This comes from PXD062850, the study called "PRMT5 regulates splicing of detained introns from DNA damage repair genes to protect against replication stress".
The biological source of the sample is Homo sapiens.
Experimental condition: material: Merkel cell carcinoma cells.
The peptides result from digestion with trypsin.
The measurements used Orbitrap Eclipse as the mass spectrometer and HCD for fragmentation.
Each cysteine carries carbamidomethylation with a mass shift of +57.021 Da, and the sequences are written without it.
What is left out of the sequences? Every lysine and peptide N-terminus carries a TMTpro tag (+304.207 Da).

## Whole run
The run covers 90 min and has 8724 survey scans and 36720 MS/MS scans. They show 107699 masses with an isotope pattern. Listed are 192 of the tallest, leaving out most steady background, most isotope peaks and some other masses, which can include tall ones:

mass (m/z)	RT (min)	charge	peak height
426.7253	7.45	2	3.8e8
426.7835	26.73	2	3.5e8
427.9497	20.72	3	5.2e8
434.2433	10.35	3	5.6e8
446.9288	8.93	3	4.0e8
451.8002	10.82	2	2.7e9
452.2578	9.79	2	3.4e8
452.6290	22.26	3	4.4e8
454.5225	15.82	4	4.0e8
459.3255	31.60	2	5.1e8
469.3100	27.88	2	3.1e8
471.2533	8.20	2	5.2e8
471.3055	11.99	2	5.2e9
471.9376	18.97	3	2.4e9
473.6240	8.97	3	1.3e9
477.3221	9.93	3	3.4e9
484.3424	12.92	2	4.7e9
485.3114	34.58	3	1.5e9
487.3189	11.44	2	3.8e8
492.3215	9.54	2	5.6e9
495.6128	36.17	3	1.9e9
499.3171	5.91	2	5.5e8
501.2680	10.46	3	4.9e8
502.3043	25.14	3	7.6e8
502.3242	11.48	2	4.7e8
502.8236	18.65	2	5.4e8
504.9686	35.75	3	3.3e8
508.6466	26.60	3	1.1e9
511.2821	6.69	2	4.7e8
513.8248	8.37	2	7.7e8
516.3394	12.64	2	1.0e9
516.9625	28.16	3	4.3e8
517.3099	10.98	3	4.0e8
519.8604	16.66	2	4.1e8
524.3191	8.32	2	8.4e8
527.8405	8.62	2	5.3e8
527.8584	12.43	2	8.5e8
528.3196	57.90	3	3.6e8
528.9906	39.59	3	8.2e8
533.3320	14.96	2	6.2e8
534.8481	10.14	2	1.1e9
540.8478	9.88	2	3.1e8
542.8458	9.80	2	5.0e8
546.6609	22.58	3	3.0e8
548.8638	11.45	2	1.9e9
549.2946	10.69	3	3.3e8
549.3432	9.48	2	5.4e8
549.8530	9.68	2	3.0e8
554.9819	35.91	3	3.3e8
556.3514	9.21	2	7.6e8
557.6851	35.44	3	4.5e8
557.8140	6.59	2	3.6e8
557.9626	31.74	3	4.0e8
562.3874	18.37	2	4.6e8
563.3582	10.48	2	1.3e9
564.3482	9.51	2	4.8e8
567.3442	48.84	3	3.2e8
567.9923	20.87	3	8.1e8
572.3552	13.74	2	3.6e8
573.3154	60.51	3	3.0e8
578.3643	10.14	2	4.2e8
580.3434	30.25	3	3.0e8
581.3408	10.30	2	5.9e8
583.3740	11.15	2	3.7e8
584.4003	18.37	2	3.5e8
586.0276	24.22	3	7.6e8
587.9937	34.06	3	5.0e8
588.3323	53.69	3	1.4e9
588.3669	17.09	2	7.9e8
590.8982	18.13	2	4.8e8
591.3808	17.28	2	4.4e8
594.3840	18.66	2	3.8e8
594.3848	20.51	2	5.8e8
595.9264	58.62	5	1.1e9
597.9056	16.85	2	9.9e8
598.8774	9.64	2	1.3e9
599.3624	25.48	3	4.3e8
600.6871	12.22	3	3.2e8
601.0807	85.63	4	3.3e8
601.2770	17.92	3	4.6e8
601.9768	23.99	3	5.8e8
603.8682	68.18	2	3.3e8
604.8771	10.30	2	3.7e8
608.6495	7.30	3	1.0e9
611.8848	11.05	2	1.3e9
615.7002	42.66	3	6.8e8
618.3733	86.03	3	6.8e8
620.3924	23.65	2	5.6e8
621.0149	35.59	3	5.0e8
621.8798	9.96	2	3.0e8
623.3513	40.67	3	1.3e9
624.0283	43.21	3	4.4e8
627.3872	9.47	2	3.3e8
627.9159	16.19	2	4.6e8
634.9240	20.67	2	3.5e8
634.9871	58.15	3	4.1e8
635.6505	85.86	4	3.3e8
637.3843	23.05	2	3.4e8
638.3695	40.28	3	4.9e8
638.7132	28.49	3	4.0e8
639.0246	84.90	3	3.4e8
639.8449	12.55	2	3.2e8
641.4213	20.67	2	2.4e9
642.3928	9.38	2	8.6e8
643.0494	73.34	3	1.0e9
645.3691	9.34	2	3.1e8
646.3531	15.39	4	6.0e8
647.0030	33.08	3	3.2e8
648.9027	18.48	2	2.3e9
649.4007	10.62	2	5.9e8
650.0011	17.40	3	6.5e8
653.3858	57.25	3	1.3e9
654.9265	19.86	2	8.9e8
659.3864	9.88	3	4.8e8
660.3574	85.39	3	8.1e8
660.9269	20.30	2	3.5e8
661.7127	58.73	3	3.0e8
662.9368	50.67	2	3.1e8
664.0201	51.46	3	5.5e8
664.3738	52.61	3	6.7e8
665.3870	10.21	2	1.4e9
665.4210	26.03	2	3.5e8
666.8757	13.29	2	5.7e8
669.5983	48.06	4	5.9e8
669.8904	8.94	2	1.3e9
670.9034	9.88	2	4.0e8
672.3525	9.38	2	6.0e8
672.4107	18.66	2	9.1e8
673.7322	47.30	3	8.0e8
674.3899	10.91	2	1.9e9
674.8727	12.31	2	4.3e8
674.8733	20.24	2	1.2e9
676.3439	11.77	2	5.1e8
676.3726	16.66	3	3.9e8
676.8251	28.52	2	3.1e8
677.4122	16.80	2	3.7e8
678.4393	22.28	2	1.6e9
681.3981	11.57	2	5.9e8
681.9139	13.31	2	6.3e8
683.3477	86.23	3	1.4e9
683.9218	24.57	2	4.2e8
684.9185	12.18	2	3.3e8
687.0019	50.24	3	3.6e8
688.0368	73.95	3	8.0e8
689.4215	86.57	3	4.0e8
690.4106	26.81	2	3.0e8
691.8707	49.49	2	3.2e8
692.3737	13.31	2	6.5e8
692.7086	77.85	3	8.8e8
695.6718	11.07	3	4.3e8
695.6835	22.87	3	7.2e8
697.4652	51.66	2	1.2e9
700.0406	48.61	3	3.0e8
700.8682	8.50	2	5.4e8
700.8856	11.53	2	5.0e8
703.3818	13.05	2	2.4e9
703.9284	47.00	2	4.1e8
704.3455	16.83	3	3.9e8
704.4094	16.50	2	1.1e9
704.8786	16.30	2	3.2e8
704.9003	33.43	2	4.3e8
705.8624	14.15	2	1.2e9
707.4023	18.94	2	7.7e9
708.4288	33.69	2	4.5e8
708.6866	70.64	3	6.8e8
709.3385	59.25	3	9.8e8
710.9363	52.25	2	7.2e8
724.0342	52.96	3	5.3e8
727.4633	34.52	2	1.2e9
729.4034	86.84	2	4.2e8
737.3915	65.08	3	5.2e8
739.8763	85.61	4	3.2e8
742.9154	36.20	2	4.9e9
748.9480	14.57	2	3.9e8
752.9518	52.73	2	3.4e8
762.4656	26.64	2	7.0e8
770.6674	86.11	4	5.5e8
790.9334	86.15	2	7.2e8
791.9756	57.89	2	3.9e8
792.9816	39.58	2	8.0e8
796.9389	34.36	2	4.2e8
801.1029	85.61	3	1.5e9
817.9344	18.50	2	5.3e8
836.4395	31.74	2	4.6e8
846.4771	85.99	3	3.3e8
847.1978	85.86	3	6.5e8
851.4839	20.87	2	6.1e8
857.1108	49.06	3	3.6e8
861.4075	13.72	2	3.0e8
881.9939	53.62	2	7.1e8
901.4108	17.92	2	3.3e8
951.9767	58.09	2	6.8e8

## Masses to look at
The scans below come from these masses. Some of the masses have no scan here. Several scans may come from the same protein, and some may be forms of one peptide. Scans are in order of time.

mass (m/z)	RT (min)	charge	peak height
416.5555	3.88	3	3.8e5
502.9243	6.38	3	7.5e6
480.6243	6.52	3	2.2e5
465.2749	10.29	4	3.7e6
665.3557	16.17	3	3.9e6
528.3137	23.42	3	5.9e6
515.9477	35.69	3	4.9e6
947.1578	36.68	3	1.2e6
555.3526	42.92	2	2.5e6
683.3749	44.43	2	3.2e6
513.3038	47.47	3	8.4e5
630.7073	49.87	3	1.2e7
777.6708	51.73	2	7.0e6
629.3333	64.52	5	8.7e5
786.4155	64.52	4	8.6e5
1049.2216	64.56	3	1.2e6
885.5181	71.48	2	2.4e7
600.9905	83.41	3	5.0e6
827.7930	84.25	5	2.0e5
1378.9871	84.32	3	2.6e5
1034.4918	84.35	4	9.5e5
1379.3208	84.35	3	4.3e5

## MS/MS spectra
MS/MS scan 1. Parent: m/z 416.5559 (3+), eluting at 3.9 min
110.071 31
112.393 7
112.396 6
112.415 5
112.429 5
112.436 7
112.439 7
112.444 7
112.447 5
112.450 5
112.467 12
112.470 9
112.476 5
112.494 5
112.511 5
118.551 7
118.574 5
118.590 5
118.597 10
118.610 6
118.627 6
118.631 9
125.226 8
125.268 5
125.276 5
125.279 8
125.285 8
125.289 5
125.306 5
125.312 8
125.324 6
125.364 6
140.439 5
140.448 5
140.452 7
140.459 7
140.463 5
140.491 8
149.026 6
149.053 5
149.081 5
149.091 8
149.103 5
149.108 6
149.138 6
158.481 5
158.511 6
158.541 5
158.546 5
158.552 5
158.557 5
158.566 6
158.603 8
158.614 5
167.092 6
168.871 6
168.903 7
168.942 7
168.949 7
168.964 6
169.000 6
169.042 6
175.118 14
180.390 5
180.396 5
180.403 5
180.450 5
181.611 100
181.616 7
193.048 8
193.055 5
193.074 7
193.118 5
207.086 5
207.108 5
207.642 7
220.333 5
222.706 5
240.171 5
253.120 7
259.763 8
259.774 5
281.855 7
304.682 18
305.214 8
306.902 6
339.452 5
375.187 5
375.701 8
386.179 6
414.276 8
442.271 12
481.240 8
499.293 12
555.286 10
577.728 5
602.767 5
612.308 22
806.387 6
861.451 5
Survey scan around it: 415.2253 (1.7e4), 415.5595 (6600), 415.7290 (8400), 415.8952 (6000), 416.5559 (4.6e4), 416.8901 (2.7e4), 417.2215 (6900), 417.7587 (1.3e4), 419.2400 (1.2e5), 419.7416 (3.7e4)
Top candidate: HGHGGPPER (99%)
Protein: Scaffold attachment factor B2 (SAFB2, Q14151)
Peak identities:
  110.071 imm. H
  175.118 y1
  305.214 cleaved tag
  375.187 y7++
  375.701 b5++
  414.276 a1
  442.271 b1
  481.240 y4-NH3
  499.293 b2
  555.286 y5
  612.308 y6
  806.387 y8

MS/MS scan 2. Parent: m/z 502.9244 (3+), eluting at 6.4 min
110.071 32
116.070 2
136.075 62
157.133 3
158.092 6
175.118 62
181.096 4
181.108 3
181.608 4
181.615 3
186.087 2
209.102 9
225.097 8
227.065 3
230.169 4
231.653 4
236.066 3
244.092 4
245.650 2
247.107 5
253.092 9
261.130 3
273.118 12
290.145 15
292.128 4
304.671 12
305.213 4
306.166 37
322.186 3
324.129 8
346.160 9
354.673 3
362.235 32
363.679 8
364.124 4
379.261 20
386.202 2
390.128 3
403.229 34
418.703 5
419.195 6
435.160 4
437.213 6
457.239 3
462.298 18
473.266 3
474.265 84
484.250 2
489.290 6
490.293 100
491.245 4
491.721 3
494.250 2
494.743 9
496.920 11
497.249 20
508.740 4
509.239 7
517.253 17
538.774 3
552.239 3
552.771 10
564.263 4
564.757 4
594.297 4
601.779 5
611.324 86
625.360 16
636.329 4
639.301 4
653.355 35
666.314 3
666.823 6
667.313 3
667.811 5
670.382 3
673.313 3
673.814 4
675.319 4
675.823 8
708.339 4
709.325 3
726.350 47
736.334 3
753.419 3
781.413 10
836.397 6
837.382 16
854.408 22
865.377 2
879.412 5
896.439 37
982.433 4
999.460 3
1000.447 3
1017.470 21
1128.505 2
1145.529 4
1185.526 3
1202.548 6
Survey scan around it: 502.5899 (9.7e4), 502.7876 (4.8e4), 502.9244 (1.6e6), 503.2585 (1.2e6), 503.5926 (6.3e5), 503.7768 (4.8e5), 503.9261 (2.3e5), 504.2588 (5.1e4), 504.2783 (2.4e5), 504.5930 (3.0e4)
Top candidate: GQYQDHAIDR (99%)
Protein: Scaffold attachment factor B2 (SAFB2, Q14151)
Peak identities:
  110.071 imm. H
  136.075 imm. Y
  158.092 y1-NH3
  175.118 y1
  181.108 int(HA-CO)
  209.102 int(HA)
  225.097 int(DH-CO)
  244.092 int(QD)
  253.092 int(DH)
  273.118 y2-NH3
  290.145 y2
  292.128 int(QY)
  305.213 cleaved tag
  306.166 y5++
  322.186 int(HAI)
  324.129 int(DHA)
  354.673 y6-H2O++
  362.235 b1
  363.679 y6++
  386.202 y3-NH3
  403.229 y3
  418.703 y7-H2O++
  419.195 y7-NH3++
  437.213 int(DHAI)
  457.239 y4-NH3
  462.298 a2
  473.266 b2-NH3
  474.265 y4
  490.293 b2
  496.920 precursor-H2O+++
  497.249 precursor-NH3+++
  508.740 b6-NH3++
  509.239 y8++
  517.253 b6++
  552.771 b7++
  564.263 y9-H2O++
  564.757 y9-NH3++
  594.297 y5-NH3
  611.324 y5
  625.360 a3
  636.329 b3-NH3
  653.355 b3
  666.823 b9++
  708.339 y6-H2O
  709.325 y6-NH3
  726.350 y6
  753.419 a4
  781.413 b4
  836.397 y7-H2O
  837.382 y7-NH3
  854.408 y7
  879.412 b5-NH3
  896.439 b5
  999.460 y8-H2O
  1000.447 y8-NH3
  1017.470 y8
  1128.505 y9-NH3
  1145.529 y9

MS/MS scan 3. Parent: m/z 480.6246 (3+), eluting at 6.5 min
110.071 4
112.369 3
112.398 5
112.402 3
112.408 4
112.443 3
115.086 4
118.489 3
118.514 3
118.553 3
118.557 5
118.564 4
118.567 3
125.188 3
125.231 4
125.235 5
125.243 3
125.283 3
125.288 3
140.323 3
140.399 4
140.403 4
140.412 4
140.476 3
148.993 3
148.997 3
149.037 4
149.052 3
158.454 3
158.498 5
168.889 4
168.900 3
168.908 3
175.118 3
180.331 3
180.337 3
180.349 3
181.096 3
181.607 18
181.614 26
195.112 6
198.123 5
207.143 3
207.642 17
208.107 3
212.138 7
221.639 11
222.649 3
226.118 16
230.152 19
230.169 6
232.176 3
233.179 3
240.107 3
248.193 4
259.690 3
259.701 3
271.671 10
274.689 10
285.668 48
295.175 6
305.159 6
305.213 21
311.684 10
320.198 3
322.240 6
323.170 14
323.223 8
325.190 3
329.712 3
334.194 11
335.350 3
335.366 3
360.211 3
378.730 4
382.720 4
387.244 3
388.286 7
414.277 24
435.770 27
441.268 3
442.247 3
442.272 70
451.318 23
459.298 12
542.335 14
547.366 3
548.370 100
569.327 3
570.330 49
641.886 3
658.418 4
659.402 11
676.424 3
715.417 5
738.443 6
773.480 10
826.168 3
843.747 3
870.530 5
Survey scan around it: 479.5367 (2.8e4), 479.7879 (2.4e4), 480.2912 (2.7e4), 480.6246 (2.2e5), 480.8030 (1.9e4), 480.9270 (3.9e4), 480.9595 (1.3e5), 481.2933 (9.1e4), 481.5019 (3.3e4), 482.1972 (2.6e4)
Top candidate: HQPPQPK (99%)
Protein: Polyadenylate-binding protein-interacting protein 1 (PAIP1, Q9H074) (or a close relative)
Peak identities:
  110.071 imm. H
  195.112 int(PP)
  198.123 int(QP-CO)
  221.639 b1++
  226.118 int(QP)
  274.689 y2++
  285.668 b2++
  305.213 cleaved tag
  323.170 int(QPP)
  325.190 b3-H2O++
  334.194 b3++
  378.730 y4-NH3++
  382.720 b4++
  387.244 y4++
  414.277 a1
  435.770 y5++
  442.272 b1
  451.318 y1
  542.335 a2
  548.370 y2
  570.330 b2
  658.418 y3-H2O
  659.402 y3-NH3
  676.424 y3
  773.480 y4
  870.530 y5

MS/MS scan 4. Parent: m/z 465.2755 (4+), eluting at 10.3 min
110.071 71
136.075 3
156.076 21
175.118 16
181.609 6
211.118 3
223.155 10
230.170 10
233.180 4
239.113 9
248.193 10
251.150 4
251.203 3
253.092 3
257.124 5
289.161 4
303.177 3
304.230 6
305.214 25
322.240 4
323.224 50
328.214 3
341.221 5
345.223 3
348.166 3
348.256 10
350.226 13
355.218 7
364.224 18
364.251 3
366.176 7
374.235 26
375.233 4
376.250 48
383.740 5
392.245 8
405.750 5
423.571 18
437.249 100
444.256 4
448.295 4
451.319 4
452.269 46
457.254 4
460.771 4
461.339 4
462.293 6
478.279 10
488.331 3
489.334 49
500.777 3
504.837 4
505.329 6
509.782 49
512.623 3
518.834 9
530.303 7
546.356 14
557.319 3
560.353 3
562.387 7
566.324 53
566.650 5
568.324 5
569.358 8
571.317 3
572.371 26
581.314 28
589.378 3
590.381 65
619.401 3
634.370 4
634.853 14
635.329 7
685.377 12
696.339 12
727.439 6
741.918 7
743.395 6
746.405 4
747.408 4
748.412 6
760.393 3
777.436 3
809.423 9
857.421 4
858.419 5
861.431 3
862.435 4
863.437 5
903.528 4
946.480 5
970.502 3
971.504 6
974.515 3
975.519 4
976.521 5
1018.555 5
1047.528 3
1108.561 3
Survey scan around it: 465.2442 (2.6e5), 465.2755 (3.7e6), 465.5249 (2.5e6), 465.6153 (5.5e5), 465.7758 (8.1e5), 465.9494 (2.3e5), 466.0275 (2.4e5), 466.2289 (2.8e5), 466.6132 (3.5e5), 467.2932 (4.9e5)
Top candidate: no confident match

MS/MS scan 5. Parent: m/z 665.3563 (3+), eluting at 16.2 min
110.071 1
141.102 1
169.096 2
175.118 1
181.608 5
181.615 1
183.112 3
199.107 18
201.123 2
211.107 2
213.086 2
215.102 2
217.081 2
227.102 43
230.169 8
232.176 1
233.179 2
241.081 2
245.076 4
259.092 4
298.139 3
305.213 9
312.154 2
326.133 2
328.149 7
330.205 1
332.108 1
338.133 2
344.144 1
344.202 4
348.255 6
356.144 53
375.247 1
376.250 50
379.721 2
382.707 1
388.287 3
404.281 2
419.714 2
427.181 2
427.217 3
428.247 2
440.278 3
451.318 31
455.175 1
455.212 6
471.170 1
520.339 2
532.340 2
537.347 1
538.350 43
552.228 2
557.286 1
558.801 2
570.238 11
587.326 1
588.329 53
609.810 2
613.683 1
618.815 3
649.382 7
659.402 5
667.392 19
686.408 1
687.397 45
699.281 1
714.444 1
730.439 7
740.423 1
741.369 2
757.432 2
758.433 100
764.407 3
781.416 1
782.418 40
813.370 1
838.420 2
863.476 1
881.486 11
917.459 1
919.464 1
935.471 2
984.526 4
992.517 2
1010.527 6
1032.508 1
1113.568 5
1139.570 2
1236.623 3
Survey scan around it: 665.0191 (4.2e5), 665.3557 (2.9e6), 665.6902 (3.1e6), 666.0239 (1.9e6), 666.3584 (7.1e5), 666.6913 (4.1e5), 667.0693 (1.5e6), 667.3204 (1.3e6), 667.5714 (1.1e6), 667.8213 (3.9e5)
Top candidate: APDVAPEEVDESK (99%)
Protein: Neurabin-2 (PPP1R9B, Q96SB3)
Peak identities:
  141.102 int(AP-CO)
  169.096 int(AP)
  199.107 int(PE-CO)
  213.086 int(PD)
  215.102 int(DV)
  217.081 int(ES)
  227.102 int(PE)
  241.081 int(EE-H2O)
  245.076 int(DE)
  259.092 int(EE)
  298.139 int(APE)
  305.213 cleaved tag
  312.154 int(PDV)
  326.133 int(EVD-H2O)
  332.108 int(DES)
  338.133 int(PEE-H2O)
  344.144 int(EVD)
  348.255 a1
  356.144 int(PEE)
  376.250 b1
  382.707 y4-H2O++
  427.181 int(APEE)
  451.318 y1
  455.212 int(PEEV)
  520.339 y2-H2O
  538.350 y2
  570.238 int(PEEVD)
  588.329 b3
  609.810 y8-H2O++
  618.815 y8++
  649.382 y3-H2O
  659.402 a4
  667.392 y3
  687.397 b4
  699.281 int(PEEVDE)
  730.439 a5
  740.423 b5-H2O
  758.433 b5
  764.407 y4-H2O
  782.418 y4
  863.476 y5-H2O
  881.486 y5
  984.526 b7
  992.517 y6-H2O
  1010.527 y6
  1113.568 b8
  1139.570 y7
  1236.623 y8

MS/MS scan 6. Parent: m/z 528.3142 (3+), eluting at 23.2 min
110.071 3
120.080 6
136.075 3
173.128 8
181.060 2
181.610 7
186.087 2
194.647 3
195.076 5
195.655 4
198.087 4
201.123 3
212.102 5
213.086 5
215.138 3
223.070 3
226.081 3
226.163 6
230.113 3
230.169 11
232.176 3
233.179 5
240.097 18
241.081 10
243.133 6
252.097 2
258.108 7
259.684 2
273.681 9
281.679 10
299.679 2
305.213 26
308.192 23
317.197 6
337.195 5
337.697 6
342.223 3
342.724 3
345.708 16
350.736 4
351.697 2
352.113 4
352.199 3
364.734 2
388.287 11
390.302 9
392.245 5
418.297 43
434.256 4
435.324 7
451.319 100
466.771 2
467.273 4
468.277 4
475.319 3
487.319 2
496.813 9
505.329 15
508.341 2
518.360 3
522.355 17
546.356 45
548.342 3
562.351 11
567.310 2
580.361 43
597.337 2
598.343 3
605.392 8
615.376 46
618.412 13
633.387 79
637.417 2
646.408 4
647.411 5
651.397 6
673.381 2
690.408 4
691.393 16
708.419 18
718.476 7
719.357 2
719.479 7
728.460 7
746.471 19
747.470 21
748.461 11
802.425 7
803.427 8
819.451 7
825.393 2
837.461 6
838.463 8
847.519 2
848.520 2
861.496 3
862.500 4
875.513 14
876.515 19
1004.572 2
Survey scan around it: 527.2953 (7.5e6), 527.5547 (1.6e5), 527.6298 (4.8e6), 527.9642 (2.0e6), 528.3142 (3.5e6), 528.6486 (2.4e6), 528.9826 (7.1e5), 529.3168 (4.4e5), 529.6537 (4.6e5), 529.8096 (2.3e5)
Top candidate: LQSLEQEK (99%)
Protein: Neurabin-2 (PPP1R9B, Q96SB3)
Peak identities:
  173.128 int(SL-CO)
  201.123 int(SL)
  215.138 int(LE-CO)
  226.163 y1++
  230.113 int(EQ-CO)
  240.097 int(EQ-H2O)
  243.133 int(LE)
  258.108 int(EQ)
  281.679 y2-H2O++
  305.213 cleaved tag
  345.708 y3-H2O++
  390.302 a1
  418.297 b1
  451.319 y1
  466.771 y5-H2O++
  518.360 a2
  546.356 b2
  562.351 y2-H2O
  580.361 y2
  605.392 a3
  615.376 b3-H2O
  633.387 b3
  690.408 y3-H2O
  691.393 y3-NH3
  708.419 y3
  718.476 a4
  728.460 b4-H2O
  746.471 b4
  819.451 y4-H2O
  837.461 y4
  847.519 a5
  848.520 a5 isotope
  875.513 b5

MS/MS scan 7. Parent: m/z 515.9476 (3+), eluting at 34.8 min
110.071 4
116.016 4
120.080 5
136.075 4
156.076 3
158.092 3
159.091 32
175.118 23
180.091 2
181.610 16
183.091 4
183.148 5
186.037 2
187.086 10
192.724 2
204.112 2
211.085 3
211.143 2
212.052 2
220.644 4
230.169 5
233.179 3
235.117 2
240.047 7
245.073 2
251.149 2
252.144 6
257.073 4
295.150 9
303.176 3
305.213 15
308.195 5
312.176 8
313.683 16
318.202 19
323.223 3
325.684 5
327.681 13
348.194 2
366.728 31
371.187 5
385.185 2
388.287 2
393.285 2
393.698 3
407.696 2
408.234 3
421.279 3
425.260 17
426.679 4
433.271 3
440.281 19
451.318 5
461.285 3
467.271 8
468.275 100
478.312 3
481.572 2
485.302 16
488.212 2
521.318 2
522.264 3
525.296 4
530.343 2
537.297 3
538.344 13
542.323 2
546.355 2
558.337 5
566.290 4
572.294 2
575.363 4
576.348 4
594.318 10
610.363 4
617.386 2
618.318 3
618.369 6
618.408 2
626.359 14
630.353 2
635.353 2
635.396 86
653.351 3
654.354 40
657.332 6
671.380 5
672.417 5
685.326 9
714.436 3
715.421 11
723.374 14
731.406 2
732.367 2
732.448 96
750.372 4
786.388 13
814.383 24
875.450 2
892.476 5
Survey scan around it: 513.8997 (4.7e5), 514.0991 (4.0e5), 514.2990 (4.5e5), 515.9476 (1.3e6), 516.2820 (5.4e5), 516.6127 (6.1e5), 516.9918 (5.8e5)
Top candidate: YWCPPLLHR (99%)
Protein: Nucleoporin NUP188 (NUP188, Q5SRE5)
Peak identities:
  110.071 imm. H
  136.075 imm. Y
  158.092 y1-NH3
  159.091 imm. W
  175.118 y1
  183.148 int(PL-CO)
  211.143 int(PL)
  251.149 int(LH)
  295.150 y2-NH3
  305.213 cleaved tag
  308.195 int(PPL)
  312.176 y2
  318.202 y5++
  366.728 y6++
  408.234 y3-NH3
  421.279 int(PPLL)
  425.260 y3
  440.281 a1
  461.285 int(PLLH)
  468.275 b1
  521.318 y4-NH3
  538.344 y4
  558.337 int(PPLLH)
  618.369 y5-NH3
  626.359 a2
  635.396 y5
  654.354 b2
  715.421 y6-NH3
  732.448 y6
  786.388 a3
  814.383 b3
  875.450 y7-NH3
  892.476 y7

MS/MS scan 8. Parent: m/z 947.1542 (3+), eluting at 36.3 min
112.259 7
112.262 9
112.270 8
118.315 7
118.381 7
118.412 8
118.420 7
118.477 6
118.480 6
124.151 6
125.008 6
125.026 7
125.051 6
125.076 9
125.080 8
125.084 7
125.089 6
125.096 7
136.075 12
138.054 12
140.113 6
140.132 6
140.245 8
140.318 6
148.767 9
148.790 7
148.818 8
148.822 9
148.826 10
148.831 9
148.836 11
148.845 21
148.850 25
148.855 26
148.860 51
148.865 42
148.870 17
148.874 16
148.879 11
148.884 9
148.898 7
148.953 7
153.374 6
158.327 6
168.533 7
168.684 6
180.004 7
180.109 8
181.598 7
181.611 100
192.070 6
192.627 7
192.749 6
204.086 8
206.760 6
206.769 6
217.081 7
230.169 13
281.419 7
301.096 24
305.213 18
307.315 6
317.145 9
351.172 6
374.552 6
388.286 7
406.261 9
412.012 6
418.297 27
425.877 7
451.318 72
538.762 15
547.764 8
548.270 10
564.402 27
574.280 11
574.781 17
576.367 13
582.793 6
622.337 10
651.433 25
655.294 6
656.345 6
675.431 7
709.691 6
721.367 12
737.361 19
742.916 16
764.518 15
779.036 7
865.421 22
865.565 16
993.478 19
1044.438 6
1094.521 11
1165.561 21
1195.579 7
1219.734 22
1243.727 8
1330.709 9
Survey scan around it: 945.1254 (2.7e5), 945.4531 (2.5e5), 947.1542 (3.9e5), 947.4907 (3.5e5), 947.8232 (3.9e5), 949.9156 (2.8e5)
Top candidate: TSEDQQTACGTIYSQTLSIK (99%)
Protein: Mitotic checkpoint serine/threonine-protein kinase BUB1 beta (BUB1B, O60566)
Peak identities:
  136.075 imm. Y
  305.213 cleaved tag
  317.145 int(SQT)
  406.261 b1
  451.318 y1
  564.402 y2
  622.337 b3
  651.433 y3
  737.361 b4
  764.518 y4
  865.421 b5
  865.565 y5
  993.478 b6
  1094.521 b7
  1165.561 b8
  1243.727 y8

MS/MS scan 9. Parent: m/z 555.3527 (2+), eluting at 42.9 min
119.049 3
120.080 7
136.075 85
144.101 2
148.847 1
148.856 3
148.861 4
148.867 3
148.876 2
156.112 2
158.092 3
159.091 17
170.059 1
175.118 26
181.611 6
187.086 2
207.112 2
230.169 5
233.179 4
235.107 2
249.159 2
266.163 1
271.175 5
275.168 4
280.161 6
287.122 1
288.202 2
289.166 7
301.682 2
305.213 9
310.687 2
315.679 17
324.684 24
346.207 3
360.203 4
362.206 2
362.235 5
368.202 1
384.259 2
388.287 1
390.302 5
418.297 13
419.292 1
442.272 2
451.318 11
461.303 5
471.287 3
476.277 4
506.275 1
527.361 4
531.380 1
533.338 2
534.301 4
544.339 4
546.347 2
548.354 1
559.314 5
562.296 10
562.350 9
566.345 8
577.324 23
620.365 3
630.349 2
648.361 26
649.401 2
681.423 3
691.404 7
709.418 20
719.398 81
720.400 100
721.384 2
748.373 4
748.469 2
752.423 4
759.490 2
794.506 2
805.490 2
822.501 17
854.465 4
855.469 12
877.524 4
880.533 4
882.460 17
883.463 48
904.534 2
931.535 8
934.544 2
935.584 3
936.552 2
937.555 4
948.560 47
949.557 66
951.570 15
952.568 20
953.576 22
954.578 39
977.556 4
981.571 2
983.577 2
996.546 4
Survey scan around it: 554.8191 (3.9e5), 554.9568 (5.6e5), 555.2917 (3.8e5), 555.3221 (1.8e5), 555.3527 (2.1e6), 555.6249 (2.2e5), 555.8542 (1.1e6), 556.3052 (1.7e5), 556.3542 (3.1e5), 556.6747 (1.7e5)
Top candidate: GVTFLLR (90%)
Protein: Alpha-1B-glycoprotein (A1BG, P04217)
Peak identities:
  120.080 imm. F
  158.092 y1-NH3
  175.118 y1
  271.175 y2-NH3
  288.202 y2
  305.213 cleaved tag
  362.235 b1
  384.259 y3-NH3
  461.303 b2
  544.339 b3-H2O
  546.347 precursor-H2O++
  548.354 y4
  562.350 b3
  649.401 y5
  681.423 a4
  691.404 b4-H2O
  709.418 b4
  748.469 y6
  794.506 a5
  822.501 b5
  935.584 b6

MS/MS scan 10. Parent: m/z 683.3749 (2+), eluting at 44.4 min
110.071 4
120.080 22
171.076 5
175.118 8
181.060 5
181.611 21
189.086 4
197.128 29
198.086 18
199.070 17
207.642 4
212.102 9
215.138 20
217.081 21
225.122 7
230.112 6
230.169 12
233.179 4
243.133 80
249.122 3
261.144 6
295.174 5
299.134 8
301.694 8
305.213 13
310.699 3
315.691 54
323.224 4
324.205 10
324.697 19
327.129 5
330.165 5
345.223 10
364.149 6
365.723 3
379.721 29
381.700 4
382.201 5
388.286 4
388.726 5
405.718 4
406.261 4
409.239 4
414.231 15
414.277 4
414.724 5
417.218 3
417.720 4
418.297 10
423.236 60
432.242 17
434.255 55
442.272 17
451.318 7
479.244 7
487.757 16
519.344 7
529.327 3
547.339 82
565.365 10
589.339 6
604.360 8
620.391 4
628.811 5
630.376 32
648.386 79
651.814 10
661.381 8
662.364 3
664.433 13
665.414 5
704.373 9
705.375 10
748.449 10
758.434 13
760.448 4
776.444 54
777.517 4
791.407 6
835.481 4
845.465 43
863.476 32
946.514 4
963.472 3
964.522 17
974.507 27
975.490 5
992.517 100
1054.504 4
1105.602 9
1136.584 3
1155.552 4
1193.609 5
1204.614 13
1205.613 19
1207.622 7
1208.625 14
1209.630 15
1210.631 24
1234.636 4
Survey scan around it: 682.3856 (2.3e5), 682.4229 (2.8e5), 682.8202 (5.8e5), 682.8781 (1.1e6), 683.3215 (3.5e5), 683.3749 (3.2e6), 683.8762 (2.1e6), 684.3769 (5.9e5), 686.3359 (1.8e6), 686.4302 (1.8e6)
Top candidate: ELTQSELEL (99%)
Protein: Cyclin-D1-binding protein 1 (CCNDBP1, O95273)
Peak identities:
  189.086 int(SE-CO)
  197.128 int(LT-H2O)
  199.070 int(SE-H2O)
  212.102 int(TQ-H2O)
  215.138 int(LT)
  217.081 int(SE)
  230.112 int(TQ)
  243.133 y2-H2O
  261.144 y2
  305.213 cleaved tag
  330.165 int(SEL)
  406.261 a1
  434.255 b1
  519.344 a2
  529.327 b2-H2O
  547.339 b2
  620.391 a3
  630.376 b3-H2O
  648.386 b3
  748.449 a4
  758.434 b4-H2O
  776.444 b4
  835.481 a5
  845.465 b5-H2O
  863.476 b5
  964.522 a6
  974.507 b6-H2O
  975.490 b6-NH3
  992.517 b6
  1105.602 b7
  1234.636 b8

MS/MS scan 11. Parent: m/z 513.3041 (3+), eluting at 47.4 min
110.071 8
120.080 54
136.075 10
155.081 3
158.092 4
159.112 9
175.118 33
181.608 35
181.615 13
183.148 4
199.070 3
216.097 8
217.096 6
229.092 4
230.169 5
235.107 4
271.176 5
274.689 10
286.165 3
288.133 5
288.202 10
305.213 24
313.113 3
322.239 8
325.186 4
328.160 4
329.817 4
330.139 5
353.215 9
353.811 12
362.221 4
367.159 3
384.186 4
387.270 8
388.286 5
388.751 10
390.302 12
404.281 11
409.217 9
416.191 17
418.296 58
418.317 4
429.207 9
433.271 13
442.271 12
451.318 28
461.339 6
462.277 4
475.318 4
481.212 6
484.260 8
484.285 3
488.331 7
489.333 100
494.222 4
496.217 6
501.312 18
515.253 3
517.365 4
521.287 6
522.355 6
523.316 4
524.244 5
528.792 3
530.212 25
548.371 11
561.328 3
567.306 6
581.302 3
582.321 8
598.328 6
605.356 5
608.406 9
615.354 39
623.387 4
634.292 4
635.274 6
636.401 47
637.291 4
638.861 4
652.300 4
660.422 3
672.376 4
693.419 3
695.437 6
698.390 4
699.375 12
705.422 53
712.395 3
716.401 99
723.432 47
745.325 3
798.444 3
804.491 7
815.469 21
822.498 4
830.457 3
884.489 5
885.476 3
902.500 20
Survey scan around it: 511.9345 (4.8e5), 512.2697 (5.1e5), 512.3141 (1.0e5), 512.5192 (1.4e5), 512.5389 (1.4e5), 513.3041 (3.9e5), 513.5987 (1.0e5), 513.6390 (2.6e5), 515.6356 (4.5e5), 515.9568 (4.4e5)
Top candidate: LAFSVTNNVIR (99%)
Protein: Nucleoporin NUP188 (NUP188, Q5SRE5)
Peak identities:
  120.080 imm. F
  158.092 y1-NH3
  175.118 y1
  216.097 int(TN)
  217.096 int(FS-H2O)
  229.092 int(NN)
  235.107 int(FS)
  271.176 y2-NH3
  288.202 y2
  305.213 cleaved tag
  328.160 int(NNV)
  330.139 int(TNN)
  387.270 y3
  390.302 a1
  418.296 b1
  429.207 int(VTNN)
  461.339 a2
  484.285 y4-NH3
  489.333 b2
  501.312 y4
  598.328 y5-NH3
  608.406 a3
  615.354 y5
  636.401 b3
  695.437 a4
  698.390 y6-H2O
  699.375 y6-NH3
  705.422 b4-H2O
  716.401 y6
  723.432 b4
  798.444 y7-NH3
  804.491 b5-H2O
  815.469 y7
  822.498 b5
  884.489 y8-H2O
  885.476 y8-NH3
  902.500 y8

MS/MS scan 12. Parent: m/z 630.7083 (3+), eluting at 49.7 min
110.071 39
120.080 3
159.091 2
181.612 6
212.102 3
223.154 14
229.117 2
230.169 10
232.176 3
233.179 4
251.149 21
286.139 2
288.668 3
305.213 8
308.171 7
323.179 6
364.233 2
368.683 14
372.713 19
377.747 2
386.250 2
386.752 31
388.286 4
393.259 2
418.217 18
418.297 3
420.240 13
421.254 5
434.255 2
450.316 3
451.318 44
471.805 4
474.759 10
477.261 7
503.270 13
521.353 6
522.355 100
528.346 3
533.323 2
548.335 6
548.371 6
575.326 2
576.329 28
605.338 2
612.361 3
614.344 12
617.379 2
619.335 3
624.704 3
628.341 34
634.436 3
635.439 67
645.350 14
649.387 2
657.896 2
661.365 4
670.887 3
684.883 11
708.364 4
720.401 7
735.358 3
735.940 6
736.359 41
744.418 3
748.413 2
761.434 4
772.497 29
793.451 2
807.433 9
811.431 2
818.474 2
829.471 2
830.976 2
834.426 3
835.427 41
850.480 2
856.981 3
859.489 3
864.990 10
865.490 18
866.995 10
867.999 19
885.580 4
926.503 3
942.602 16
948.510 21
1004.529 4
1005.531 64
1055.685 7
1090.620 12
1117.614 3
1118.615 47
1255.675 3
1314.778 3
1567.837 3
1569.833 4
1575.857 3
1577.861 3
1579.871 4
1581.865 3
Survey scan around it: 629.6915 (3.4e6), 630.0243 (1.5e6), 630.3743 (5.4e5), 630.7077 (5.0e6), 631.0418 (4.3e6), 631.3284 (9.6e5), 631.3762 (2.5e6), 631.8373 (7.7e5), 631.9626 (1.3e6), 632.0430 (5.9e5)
Top candidate: DGVCVLGLHLAK (99%)
Protein: Nucleoporin NUP188 (NUP188, Q5SRE5)
Peak identities:
  110.071 imm. H
  223.154 int(LH-CO)
  251.149 int(LH)
  305.213 cleaved tag
  308.171 int(GLH)
  364.233 int(LHL)
  386.752 y4++
  420.240 b1
  421.254 int(LGLH)
  451.318 y1
  471.805 y6++
  477.261 b2
  522.355 y2
  528.346 y7++
  548.335 a3
  576.329 b3
  619.335 b9-H2O++
  624.704 precursor-H2O+++
  628.341 b9++
  635.439 y3
  649.387 y9-NH3++
  657.896 y9++
  684.883 b10++
  708.364 a4
  720.401 b11++
  735.940 y11++
  736.359 b4
  772.497 y4
  807.433 a5
  835.427 b5
  885.580 y5
  942.602 y6
  948.510 b6
  1005.531 b7
  1055.685 y7
  1090.620 a8
  1118.615 b8
  1255.675 b9
  1314.778 y9

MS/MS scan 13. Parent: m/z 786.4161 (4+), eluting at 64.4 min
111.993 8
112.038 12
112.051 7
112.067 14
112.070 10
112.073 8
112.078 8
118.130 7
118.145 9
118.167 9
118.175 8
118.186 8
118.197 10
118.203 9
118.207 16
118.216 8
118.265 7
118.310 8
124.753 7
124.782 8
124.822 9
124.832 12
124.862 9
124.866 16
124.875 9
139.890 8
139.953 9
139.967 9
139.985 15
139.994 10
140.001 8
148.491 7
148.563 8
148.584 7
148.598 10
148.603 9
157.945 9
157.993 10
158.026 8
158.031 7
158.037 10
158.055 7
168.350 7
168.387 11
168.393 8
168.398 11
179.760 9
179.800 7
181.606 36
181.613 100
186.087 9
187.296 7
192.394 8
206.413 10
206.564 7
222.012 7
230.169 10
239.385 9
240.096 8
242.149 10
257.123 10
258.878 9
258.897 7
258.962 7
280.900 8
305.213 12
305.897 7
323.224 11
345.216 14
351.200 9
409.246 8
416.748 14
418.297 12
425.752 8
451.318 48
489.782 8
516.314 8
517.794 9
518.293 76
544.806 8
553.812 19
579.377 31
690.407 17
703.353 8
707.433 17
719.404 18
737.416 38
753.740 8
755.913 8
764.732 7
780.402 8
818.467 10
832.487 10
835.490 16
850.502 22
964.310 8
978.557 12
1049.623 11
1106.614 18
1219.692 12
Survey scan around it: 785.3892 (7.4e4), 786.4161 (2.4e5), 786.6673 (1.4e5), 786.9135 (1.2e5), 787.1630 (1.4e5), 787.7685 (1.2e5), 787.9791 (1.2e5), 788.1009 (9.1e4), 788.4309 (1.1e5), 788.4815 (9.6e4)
Top candidate: IMSTLQGALAQESACNNTLQQQK (99%)
Protein: Mitotic checkpoint serine/threonine-protein kinase BUB1 beta (BUB1B, O60566)
Peak identities:
  242.149 int(GAL)
  257.123 int(QGA)
  305.213 cleaved tag
  418.297 b1
  451.318 y1
  516.314 y6-H2O++
  579.377 y2
  690.407 y3-NH3
  707.433 y3
  719.404 b4-H2O
  737.416 b4
  818.467 y4-NH3
  832.487 b5-H2O
  835.490 y4
  850.502 b5
  978.557 b6
  1049.623 y6
  1106.614 b8
  1219.692 b9

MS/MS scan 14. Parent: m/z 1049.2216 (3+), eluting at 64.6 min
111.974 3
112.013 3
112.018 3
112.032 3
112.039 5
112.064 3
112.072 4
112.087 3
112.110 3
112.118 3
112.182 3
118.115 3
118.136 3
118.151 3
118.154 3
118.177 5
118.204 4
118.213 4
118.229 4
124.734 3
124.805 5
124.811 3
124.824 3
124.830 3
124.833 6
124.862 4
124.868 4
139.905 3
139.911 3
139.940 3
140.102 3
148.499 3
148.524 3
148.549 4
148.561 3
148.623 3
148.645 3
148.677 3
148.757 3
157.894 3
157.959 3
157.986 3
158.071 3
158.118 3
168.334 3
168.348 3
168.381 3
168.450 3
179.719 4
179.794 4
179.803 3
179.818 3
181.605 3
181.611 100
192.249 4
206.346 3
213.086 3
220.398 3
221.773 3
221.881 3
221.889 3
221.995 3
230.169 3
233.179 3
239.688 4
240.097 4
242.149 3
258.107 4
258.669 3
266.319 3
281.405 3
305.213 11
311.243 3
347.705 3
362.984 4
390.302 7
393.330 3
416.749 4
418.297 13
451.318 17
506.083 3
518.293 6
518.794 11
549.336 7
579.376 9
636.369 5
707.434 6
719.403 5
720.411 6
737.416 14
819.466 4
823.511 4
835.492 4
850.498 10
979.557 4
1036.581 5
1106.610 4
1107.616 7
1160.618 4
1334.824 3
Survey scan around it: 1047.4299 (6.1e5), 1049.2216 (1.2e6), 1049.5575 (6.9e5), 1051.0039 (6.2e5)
Top candidate: IMSTLQGALAQESACNNTLQQQK selected as M+3 (90%)
Protein: Mitotic checkpoint serine/threonine-protein kinase BUB1 beta (BUB1B, O60566)
Peak identities:
  305.213 cleaved tag
  390.302 a1
  418.297 b1
  451.318 y1
  549.336 b2
  579.376 y2
  636.369 b3
  707.434 y3
  719.403 b4-H2O
  720.411 b4-H2O isotope
  737.416 b4
  835.492 y4
  850.498 b5
  1106.610 b8
  1107.616 b8 isotope

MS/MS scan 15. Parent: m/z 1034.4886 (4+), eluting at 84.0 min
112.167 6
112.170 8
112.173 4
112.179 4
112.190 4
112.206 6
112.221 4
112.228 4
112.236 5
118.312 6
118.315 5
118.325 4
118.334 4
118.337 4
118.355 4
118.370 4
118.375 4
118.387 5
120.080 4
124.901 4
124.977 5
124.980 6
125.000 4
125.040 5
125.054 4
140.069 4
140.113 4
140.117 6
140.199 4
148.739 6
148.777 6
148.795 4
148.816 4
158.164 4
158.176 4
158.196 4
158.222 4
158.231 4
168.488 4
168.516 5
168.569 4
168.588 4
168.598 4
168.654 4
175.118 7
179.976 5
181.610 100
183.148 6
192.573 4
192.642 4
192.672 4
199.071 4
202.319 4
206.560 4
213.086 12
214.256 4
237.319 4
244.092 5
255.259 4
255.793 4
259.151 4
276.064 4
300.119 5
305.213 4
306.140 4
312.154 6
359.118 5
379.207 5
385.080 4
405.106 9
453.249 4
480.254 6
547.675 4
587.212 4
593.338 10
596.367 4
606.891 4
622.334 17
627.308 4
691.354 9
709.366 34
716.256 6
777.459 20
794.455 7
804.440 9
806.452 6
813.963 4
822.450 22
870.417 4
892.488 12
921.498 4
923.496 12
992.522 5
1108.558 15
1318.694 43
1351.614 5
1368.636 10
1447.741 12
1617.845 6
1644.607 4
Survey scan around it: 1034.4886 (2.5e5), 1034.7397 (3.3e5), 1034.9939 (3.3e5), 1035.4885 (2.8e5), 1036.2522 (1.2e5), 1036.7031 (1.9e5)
Top candidate: TSESITSNEDVSPDVCDEFTGIEPLSEDAIITGFR (90%)
Protein: Mitotic checkpoint serine/threonine-protein kinase BUB1 beta (BUB1B, O60566)
Peak identities:
  120.080 imm. F
  175.118 y1
  300.119 int(SPD)
  305.213 cleaved tag
  312.154 int(PDV)
  359.118 int(NED)
  379.207 y3
  405.106 int(CDE)
  480.254 y4
  587.212 int(PDVCD)
  593.338 y5
  622.334 b3
  691.354 b4-H2O
  709.366 b4
  716.256 int(PDVCDE)
  777.459 y7
  794.455 a5
  804.440 b5-H2O
  822.450 b5
  892.488 y8
  923.496 b6
  992.522 b7-H2O
  1108.558 y10
  1318.694 y12
  1351.614 b10-NH3
  1368.636 b10
  1447.741 y13
  1617.845 y15

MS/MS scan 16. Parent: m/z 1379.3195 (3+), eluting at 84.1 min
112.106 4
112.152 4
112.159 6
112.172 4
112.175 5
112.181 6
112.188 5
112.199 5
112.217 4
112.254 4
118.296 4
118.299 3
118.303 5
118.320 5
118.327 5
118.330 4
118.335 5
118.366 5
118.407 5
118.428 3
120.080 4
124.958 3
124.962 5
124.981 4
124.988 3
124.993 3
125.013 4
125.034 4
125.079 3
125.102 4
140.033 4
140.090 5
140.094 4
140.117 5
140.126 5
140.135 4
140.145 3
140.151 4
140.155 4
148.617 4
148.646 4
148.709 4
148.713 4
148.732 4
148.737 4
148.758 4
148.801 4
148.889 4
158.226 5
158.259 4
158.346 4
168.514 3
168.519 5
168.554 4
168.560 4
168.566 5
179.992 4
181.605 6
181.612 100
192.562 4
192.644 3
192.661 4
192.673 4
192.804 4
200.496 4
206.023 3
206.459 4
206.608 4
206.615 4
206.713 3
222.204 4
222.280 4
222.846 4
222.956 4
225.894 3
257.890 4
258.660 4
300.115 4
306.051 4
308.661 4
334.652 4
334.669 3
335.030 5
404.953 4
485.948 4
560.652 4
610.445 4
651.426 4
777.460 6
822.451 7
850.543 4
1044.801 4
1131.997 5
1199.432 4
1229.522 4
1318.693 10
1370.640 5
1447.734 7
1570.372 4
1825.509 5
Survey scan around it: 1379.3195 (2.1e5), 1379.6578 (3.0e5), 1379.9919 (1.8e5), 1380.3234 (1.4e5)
Top candidate: TSESITSNEDVSPDVCDEFTGIEPLSEDAIITGFR selected as M+1 (60%) / something unlisted (40%)
Protein: Mitotic checkpoint serine/threonine-protein kinase BUB1 beta (BUB1B, O60566), if the peptide is right
Peak identities:
  120.080 imm. F
  777.460 y7
  822.451 b5
  1318.693 y12
  1447.734 y13

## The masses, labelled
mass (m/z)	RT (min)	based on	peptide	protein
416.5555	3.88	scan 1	HGHGGPPER	SAFB2
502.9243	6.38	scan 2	GQYQDHAIDR	SAFB2
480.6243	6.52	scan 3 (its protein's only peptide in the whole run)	HQPPQPK	PAIP1 (or a close relative) (rests on one peptide)
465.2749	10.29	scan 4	unassigned	-
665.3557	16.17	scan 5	APDVAPEEVDESK	PPP1R9B
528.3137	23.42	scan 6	LQSLEQEK	PPP1R9B
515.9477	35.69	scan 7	YWCPPLLHR	NUP188
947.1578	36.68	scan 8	TSEDQQTACGTIYSQTLSIK	BUB1B
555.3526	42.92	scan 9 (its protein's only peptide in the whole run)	GVTFLLR	A1BG (rests on one peptide)
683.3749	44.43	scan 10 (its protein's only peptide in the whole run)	ELTQSELEL	CCNDBP1 (rests on one peptide)
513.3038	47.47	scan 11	LAFSVTNNVIR	NUP188
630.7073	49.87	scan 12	DGVCVLGLHLAK	NUP188
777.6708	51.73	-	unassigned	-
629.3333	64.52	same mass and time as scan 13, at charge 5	IMSTLQGALAQESACNNTLQQQK	BUB1B
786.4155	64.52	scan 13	IMSTLQGALAQESACNNTLQQQK	BUB1B
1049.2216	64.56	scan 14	IMSTLQGALAQESACNNTLQQQK selected as M+3	BUB1B
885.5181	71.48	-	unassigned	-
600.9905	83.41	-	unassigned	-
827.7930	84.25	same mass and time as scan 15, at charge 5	TSESITSNEDVSPDVCDEFTGIEPLSEDAIITGFR	BUB1B
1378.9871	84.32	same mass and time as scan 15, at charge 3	TSESITSNEDVSPDVCDEFTGIEPLSEDAIITGFR	BUB1B
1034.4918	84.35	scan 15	TSESITSNEDVSPDVCDEFTGIEPLSEDAIITGFR	BUB1B
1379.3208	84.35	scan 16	TSESITSNEDVSPDVCDEFTGIEPLSEDAIITGFR selected as M+1 (uncertain)	BUB1B, if the peptide is right

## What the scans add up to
- Scans 1 and 2: 2 peptides of Scaffold attachment factor B2 (SAFB2, Q14151). These scans cover residues 774-783 and 805-813 of its 953 residues.
- Scans 5 and 6: 2 peptides of Neurabin-2 (PPP1R9B, Q96SB3). These scans cover residues 371-383 and 692-699 of its 817 residues.
- Scans 7, 11 and 12: 3 peptides of Nucleoporin NUP188 (NUP188, Q5SRE5). These scans cover residues 816-826, 974-982 and 1280-1291 of its 1749 residues.
- Scans 8, 13, 14 and 15: 3 peptides of Mitotic checkpoint serine/threonine-protein kinase BUB1 beta (BUB1B, O60566). These scans cover residues 37-59, 563-597 and 648-667 of its 1050 residues. Scan 16 may belong here too.